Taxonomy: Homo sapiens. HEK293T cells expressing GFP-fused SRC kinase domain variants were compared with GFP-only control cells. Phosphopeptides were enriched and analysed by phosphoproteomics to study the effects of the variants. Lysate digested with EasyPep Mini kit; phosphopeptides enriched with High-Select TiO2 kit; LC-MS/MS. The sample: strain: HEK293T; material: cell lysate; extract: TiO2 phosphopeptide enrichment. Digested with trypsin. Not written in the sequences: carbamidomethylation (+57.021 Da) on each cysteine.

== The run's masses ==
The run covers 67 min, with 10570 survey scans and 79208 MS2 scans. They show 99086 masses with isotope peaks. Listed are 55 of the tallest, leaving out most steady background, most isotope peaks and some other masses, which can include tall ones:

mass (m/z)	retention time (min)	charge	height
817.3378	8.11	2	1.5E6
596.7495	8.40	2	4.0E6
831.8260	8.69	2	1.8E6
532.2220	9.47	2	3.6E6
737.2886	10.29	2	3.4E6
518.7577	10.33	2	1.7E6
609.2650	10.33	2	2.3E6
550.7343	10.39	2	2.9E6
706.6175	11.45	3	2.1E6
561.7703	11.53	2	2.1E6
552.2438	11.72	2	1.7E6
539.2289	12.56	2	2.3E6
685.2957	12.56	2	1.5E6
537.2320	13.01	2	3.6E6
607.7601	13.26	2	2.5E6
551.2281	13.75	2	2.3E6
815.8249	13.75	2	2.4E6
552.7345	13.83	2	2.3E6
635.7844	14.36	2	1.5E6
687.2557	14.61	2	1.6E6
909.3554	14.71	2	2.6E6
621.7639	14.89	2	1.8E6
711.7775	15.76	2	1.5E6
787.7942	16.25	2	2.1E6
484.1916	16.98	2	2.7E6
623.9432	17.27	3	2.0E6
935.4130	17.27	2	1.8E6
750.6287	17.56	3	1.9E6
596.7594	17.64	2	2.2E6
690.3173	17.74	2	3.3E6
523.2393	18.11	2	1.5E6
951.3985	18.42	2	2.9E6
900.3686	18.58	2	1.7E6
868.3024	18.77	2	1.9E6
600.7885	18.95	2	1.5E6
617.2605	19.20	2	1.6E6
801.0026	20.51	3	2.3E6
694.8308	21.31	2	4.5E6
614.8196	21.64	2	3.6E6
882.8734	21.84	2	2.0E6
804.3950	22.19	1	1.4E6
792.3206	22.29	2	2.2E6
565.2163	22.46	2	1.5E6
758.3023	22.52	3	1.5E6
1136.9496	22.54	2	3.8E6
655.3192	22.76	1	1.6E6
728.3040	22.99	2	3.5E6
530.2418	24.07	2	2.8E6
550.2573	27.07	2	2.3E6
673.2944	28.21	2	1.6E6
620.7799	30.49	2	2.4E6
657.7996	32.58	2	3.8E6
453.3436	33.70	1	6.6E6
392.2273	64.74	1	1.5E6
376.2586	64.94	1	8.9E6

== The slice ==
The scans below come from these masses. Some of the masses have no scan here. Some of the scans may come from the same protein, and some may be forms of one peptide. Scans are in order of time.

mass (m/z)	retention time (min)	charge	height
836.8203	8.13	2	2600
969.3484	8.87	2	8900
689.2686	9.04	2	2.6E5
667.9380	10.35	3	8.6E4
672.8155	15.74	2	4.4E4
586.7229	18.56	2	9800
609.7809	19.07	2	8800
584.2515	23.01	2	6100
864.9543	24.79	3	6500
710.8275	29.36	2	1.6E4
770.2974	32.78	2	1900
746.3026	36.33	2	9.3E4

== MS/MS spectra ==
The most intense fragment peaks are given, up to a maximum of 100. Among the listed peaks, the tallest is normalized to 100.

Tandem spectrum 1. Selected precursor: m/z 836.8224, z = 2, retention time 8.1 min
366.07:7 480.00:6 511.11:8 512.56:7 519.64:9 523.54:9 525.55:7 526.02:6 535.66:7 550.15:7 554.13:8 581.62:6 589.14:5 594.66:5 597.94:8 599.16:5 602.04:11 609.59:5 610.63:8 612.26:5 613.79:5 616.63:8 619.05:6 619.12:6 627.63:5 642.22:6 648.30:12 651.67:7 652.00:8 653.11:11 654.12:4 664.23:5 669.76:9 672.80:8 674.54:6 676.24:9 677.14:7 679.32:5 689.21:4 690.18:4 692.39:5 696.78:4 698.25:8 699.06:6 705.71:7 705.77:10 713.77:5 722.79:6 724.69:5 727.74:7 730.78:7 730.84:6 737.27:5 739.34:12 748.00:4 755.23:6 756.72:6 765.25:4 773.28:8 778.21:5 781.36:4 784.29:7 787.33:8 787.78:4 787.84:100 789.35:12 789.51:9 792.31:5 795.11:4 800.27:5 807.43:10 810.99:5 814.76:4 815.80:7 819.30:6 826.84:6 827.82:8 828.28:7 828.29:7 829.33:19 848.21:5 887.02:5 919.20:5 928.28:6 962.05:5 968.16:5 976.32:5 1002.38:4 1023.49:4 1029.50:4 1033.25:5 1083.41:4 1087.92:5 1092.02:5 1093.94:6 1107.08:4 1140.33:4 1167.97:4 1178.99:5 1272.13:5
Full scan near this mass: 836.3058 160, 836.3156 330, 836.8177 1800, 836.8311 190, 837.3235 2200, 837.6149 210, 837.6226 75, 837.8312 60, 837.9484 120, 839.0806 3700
Matched peaks: y6 at 692.39, y7 +D at 807.43, y9 +ES at 1023.49, y12^2+ +S[Phospho]DS at 696.78, b7-H2O at 848.21, precursor-H3PO4^2+ at 787.84, precursor-H2O^2+ at 827.82, precursor-NH3^2+ at 828.29
Best hit: S[Phospho]LS[Phospho]DSESDDSKSKK (uncertain); alternatively S[Phospho]LSDS[Phospho]ESDDSKSKK (outside chance); alternatively S[Phospho]LSDSES[Phospho]DDSKSKK (outside chance)
Too few site-determining ions to place the modification firmly.
Protein: Chromobox protein homolog 3 (CBX3, Q13185)

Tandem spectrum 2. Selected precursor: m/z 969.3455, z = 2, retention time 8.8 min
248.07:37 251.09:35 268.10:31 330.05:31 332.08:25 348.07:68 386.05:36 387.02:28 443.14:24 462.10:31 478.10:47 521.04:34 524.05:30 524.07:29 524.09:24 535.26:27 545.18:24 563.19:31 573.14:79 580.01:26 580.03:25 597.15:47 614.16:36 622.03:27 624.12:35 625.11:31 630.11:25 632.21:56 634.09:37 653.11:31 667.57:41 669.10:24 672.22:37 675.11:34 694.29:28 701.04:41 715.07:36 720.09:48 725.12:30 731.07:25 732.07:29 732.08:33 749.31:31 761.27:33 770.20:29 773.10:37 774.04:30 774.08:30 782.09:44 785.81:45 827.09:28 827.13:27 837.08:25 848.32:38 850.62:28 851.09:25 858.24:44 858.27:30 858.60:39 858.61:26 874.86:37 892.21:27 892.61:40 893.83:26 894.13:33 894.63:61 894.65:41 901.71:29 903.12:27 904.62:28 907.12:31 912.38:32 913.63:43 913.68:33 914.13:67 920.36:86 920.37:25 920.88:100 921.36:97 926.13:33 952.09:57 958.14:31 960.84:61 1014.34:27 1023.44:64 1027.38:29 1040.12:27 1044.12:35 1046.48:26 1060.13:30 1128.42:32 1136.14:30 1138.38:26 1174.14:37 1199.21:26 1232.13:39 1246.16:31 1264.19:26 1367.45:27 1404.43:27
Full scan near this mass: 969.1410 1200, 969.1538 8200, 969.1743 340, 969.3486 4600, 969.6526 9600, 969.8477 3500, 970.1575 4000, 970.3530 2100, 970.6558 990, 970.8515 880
Matched peaks: y7 at 694.29, y11 at 1023.44, b7 at 563.19, b10 +S[Phospho]GA at 858.24, b16 at 1404.43, y20-H3PO4^2+ at 848.32, b7-H2O at 545.18, b8-H3PO4 at 632.21, precursor-H3PO4^2+ at 920.36, precursor-NH3^2+ at 960.84
Best hit: SGGSGGCS[Phospho]GAGGASNCGTGSGR (uncertain); alternatively S[Phospho]GGSGGCSGAGGASNCGTGSGR (outside chance); alternatively SGGSGGCSGAGGAS[Phospho]NCGTGSGR (outside chance); alternatively SGGS[Phospho]GGCSGAGGASNCGTGSGR (outside chance)
Too few site-determining ions to place the modification firmly.
Protein: Signal peptidase complex subunit 2 (SPCS2, Q15005)

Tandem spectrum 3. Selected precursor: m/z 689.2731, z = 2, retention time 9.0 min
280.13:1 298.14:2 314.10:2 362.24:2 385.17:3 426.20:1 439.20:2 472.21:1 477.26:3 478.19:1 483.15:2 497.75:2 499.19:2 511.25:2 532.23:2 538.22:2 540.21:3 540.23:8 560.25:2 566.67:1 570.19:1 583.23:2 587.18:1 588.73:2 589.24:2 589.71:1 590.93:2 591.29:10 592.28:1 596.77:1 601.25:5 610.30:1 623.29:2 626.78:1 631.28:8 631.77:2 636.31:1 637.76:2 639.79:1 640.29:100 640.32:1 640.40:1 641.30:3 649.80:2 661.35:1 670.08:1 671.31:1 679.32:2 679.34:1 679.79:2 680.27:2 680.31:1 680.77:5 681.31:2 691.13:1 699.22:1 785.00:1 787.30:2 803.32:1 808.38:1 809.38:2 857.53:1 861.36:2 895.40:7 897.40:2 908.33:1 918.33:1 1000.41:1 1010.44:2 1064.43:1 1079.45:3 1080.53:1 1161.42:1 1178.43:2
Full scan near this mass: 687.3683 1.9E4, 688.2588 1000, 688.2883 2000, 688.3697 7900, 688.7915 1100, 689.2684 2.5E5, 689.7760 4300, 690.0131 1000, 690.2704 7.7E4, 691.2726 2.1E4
Matched peaks: no assignments
Best hit: no reliable match

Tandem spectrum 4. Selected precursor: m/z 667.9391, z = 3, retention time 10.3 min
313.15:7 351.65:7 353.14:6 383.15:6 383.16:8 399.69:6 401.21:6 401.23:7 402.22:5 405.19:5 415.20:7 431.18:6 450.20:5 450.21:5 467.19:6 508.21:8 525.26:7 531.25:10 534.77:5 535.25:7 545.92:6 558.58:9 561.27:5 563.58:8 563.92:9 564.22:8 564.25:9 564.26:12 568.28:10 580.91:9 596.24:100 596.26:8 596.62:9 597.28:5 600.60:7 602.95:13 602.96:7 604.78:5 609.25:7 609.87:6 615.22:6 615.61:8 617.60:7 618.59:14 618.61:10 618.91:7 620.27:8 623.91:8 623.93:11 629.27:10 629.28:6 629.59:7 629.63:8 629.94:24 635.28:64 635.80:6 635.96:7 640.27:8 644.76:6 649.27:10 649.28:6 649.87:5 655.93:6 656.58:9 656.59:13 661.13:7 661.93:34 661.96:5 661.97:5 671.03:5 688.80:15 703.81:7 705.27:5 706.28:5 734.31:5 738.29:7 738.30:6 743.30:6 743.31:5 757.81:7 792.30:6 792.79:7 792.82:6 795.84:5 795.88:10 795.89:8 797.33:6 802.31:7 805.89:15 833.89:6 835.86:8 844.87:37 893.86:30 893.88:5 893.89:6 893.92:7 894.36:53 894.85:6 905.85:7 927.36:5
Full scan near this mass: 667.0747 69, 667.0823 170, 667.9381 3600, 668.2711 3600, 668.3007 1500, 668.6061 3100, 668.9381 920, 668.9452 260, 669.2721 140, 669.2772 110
Matched peaks: y3 +PER at 401.21, y5 +HS[Phospho] at 705.27, y5^2+ at 353.14, y14^2+ at 893.86, y14^3+ at 596.24, b3 +NTP at 313.15, b11^2+ at 649.27, y8-H3PO4^2+ at 508.21, y10-H3PO4^2+ at 620.27, y11-H3PO4^2+ at 688.80, y14-H3PO4^2+ at 844.87, b4-NH3 at 383.16, b7-H2O at 734.31, b11-H2O^2+ at 640.27, b13-H2O^2+ at 792.30, b13-NH3^2+ at 792.79, precursor-H3PO4^3+ at 635.28, precursor-H2O^3+ at 661.93, internal PSQH at 450.21
Best hit: NTPSQHSHS[Phospho]IQHS[Phospho]PER (favoured); alternatively NTPSQHS[Phospho]HSIQHS[Phospho]PER (outside chance)
Too few site-determining ions to place the modification firmly.
Protein: Bcl-2-associated transcription factor 1 (BCLAF1, Q9NYF8)

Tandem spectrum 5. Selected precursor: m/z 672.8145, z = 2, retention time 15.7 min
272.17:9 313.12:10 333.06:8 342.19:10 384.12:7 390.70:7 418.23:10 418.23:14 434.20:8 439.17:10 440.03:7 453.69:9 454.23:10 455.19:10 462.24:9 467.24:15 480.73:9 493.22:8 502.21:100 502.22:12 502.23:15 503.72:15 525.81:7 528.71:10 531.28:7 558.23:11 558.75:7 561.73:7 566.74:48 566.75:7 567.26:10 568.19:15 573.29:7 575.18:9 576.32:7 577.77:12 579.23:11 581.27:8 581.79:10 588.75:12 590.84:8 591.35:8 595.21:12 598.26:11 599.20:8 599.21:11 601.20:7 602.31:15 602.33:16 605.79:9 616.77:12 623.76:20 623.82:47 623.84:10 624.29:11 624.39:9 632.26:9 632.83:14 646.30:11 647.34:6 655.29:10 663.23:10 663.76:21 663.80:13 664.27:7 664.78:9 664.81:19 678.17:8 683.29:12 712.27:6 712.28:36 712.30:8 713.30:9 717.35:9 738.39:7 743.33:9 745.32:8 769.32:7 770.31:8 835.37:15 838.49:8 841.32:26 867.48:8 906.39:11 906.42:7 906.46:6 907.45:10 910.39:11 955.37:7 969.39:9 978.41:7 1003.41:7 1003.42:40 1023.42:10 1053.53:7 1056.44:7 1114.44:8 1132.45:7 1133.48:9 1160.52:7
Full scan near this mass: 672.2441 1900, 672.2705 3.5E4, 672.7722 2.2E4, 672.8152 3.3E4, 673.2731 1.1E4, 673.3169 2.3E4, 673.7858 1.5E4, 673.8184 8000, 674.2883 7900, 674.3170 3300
Matched peaks: y4 at 418.23, y6 +PS at 602.31, y7 +S[Phospho] at 769.32, y8 +H at 906.39, y8^2+ at 453.69, y9 +P at 1003.42, y9^2+ at 502.21, y10 +E at 1132.45, y10^2+ at 566.74, b5 at 576.32, y9-H2O^2+ at 493.22, y10-H2O at 1114.44, y10-NH3^2+ at 558.23, b8-H2O^2+ at 455.19, b9-H2O^2+ at 503.72, precursor-H3PO4^2+ at 623.82, precursor-H2O^2+ at 663.80
Best hit: LVEPHS[Phospho]PSPSSK (secure)
Protein: Zinc finger protein 609 (ZNF609, O15014)

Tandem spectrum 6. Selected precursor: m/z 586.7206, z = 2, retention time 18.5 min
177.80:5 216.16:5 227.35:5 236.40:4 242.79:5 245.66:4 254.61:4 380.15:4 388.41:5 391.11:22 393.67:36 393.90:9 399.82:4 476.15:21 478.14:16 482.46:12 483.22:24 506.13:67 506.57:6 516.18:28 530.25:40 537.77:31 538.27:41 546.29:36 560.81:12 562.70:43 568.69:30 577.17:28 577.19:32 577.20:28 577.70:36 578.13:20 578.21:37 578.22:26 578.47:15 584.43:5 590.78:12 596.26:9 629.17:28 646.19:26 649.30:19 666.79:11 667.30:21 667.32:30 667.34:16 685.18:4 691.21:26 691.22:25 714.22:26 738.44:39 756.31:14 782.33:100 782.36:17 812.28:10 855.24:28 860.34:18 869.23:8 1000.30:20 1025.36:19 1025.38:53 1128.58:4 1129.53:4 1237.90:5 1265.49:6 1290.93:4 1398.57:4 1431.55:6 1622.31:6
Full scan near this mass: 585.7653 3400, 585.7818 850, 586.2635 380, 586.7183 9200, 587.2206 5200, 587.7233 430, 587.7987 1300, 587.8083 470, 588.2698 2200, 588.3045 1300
Matched peaks: y5 at 596.26, y6 +A at 667.30, y7 +D at 782.33, y8 +Y[Phospho] at 1025.36, b2 +FY[Phospho] at 391.11, b3 +D at 506.13, b4 +A at 577.17, b5 +N at 691.22, y6-H2O at 649.30, a3 at 478.14, precursor-NH3^2+ at 578.21
Best hit: FY[Phospho]DANYDGK (secure)
Protein: Microtubule-associated protein RP/EB family member 2 (MAPRE2, Q15555)

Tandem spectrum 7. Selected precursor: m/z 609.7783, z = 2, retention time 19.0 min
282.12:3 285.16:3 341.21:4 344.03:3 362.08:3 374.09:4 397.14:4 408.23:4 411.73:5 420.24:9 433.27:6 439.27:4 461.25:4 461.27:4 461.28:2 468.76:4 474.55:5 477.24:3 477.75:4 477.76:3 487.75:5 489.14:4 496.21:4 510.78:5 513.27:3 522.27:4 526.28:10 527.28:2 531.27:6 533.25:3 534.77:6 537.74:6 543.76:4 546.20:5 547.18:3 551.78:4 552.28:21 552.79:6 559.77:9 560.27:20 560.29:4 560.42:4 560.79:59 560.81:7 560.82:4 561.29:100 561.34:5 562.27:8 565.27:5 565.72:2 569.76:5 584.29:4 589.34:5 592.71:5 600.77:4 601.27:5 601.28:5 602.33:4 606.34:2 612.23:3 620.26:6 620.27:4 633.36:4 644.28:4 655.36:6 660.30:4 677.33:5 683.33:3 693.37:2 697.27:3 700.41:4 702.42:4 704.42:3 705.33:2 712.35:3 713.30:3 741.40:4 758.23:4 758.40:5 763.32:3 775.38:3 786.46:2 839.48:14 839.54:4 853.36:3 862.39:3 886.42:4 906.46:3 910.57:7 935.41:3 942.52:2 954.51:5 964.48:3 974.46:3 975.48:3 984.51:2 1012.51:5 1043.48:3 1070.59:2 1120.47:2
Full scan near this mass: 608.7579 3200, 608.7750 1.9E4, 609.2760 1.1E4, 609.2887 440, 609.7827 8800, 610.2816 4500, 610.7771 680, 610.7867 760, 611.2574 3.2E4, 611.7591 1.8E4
Matched peaks: y4 at 461.28, y5 +Q at 589.34, y6 +I at 702.42, y7 +H at 839.48, y7^2+ at 420.24, y8 +D at 954.51, y8^2+ at 477.75, y9^2+ +P at 526.28, y7-NH3^2+ at 411.73, b3-H2O at 362.08, b5-H2O at 612.23, b7-H2O at 853.36, precursor-H3PO4^2+ at 560.79, precursor-NH3^2+ at 601.27
Best hit: S[Phospho]PDHIQLNSK (secure)
Protein: Ras-related protein Rab-43 (RAB43, Q86YS6)

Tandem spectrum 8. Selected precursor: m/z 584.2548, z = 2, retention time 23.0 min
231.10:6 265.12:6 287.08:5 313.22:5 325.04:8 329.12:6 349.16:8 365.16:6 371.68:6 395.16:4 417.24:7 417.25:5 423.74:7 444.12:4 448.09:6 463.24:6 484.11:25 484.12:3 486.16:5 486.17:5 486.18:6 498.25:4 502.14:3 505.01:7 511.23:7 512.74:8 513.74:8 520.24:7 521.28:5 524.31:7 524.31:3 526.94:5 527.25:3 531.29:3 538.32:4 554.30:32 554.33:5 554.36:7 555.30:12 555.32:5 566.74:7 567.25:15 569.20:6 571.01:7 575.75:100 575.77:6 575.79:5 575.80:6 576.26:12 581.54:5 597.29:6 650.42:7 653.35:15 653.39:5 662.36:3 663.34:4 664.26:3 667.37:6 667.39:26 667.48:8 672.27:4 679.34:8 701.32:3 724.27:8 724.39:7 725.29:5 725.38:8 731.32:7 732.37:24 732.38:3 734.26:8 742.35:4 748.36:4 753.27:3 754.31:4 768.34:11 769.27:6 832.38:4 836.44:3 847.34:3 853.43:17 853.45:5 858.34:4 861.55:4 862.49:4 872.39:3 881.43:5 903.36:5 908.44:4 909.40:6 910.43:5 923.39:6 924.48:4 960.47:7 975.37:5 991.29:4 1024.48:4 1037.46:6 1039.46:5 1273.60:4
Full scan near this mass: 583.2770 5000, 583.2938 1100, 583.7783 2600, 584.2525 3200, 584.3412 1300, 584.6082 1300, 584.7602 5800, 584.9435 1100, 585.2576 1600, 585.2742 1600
Matched peaks: y4 at 524.31, y5 +E at 653.35, y6 +A at 724.39, y7 +E at 853.43, y8 +A at 924.48, b3 +Y[Phospho]AE at 444.12, b7 at 858.34, a2 at 287.08, precursor-NH3^2+ at 575.75
Best hit: Y[Phospho]AEAETLYK (secure)
Protein: Kinesin light chain 4 (KLC4, Q9NSK0)

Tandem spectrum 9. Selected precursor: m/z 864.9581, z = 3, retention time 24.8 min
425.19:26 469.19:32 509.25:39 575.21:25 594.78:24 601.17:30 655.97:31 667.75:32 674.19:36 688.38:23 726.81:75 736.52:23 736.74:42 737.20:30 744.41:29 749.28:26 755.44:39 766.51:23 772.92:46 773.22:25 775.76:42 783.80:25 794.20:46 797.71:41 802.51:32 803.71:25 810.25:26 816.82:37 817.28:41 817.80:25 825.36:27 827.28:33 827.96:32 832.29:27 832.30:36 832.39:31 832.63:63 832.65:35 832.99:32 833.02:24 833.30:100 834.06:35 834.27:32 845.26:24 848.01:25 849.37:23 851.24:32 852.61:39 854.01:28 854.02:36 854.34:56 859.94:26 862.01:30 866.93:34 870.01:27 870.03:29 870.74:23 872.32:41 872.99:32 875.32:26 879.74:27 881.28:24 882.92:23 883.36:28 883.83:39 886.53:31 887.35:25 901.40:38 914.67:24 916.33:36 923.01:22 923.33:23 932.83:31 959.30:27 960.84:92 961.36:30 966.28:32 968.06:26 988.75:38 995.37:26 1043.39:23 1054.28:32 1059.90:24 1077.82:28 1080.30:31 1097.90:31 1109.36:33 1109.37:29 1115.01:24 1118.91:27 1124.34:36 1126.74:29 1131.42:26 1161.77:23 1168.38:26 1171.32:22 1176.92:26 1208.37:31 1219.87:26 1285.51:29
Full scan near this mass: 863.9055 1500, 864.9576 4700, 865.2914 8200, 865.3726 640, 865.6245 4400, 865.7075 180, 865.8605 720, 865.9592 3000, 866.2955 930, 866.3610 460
Matched peaks: no assignments
Best hit: none found

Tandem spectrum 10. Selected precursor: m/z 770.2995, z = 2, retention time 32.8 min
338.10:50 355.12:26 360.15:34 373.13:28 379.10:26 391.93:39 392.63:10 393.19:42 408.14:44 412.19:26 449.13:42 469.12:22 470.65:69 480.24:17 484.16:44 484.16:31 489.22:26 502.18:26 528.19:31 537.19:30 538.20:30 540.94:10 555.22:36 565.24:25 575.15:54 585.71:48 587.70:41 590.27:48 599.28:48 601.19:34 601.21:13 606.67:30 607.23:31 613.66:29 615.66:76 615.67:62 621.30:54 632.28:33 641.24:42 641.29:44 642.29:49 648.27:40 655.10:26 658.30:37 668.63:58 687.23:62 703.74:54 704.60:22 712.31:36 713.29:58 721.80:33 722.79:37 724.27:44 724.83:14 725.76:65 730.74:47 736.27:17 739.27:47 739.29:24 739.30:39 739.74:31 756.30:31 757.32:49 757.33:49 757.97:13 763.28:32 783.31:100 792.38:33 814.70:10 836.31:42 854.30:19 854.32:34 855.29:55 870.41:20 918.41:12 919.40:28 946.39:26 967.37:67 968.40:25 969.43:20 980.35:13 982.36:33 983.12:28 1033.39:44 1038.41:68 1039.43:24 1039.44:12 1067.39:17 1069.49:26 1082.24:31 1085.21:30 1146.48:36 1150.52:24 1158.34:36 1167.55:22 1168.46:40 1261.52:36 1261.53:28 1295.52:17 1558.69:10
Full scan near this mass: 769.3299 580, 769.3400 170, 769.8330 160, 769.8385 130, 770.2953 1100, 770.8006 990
Matched peaks: y5 at 739.27, y6 +D at 854.30, y7 +L at 967.37, y8 +A at 1038.41, y10 +QE at 1295.52, y10^2+ at 648.27, b3 +EDQ at 373.13, b4 +E at 502.18, y5-H3PO4 at 641.29, y9-H3PO4 at 1069.49, y10-H3PO4^2+ at 599.28, b3-H2O at 355.12, b4-H2O at 484.16, b7-H2O at 783.31, b8-H2O at 946.39
Best hit: EDQEALDYFS[Phospho]DK (probable)
Protein: Bcl-2-associated transcription factor 1 (BCLAF1, Q9NYF8)

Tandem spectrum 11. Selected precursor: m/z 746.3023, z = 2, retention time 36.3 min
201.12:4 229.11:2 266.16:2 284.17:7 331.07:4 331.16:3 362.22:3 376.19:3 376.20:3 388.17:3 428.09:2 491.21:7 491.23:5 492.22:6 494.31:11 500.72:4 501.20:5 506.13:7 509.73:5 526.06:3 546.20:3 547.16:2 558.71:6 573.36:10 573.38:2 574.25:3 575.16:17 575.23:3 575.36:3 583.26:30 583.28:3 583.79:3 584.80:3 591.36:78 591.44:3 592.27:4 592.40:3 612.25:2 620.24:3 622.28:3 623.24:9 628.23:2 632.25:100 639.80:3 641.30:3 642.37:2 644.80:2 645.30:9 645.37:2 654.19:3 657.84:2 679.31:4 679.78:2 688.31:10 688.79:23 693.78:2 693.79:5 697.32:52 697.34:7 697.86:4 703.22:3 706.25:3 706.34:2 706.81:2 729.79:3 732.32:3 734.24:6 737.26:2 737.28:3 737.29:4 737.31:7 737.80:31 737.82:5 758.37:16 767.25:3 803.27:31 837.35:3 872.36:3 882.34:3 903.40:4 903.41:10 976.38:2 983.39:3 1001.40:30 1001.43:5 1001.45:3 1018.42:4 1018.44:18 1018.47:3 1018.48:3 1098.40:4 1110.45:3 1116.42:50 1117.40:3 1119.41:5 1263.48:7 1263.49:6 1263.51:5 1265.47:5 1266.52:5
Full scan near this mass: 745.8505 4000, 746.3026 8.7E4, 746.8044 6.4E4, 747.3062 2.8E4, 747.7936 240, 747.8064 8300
Matched peaks: y2 +HK at 284.17, y4 +PL at 494.31, y5 +P at 591.36, y6 +S[Phospho] at 758.37, y7 +Y[Phospho] at 1001.40, y7^2+ at 501.20, y8 +D at 1116.42, y8^2+ at 558.71, y9 +F at 1263.48, y9^2+ at 632.25, y10^2+ +L at 688.79, b2 +DL at 229.11, b3 +F at 376.19, b4 +D at 491.21, b5 +Y[Phospho] at 734.24, y2-H2O at 266.16, y7-H3PO4 at 903.41, y7-H2O at 983.39, y8-H3PO4 at 1018.44, y8-H2O at 1098.40, y8-H3PO4^2+ at 509.73, y9-H3PO4^2+ at 583.26, y9-H2O^2+ at 623.24, y10-H3PO4^2+ at 639.80, y10-H2O^2+ at 679.78, b6-H3PO4 at 803.27, b9-H3PO4 at 1110.45, a5 at 706.25, precursor-H3PO4^2+ at 697.32, precursor-H2O^2+ at 737.29, precursor-NH3^2+ at 737.80, internal FDY[Phospho] at 506.13, internal DY[Phospho]S[Phospho] at 526.06
Best hit: DLFDY[Phospho]S[Phospho]PPLHK (secure)
Protein: Bcl-2-associated transcription factor 1 (BCLAF1, Q9NYF8)

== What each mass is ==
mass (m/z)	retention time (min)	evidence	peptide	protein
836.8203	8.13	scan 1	S[Phospho]LS[Phospho]DSESDDSKSKK (site uncertain)	CBX3
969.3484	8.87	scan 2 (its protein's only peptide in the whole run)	SGGSGGCS[Phospho]GAGGASNCGTGSGR (site uncertain)	SPCS2 (rests on one peptide)
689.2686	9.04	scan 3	unknown	-
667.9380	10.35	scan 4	NTPSQHSHS[Phospho]IQHS[Phospho]PER (site uncertain)	BCLAF1
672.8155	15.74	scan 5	LVEPHS[Phospho]PSPSSK	ZNF609
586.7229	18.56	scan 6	FY[Phospho]DANYDGK	MAPRE2
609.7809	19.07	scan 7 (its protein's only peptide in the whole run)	S[Phospho]PDHIQLNSK	RAB43 (rests on one peptide)
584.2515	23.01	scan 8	Y[Phospho]AEAETLYK	KLC4
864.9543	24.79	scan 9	unknown	-
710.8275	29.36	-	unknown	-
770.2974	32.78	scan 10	EDQEALDYFS[Phospho]DK	BCLAF1
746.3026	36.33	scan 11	DLFDY[Phospho]S[Phospho]PPLHK	BCLAF1

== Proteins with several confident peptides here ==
- Scans 4, 10 and 11: 3 peptides of Bcl-2-associated transcription factor 1 (BCLAF1, Q9NYF8). These scans cover residues 256-271, 376-387 and 507-517 of its 920 residues.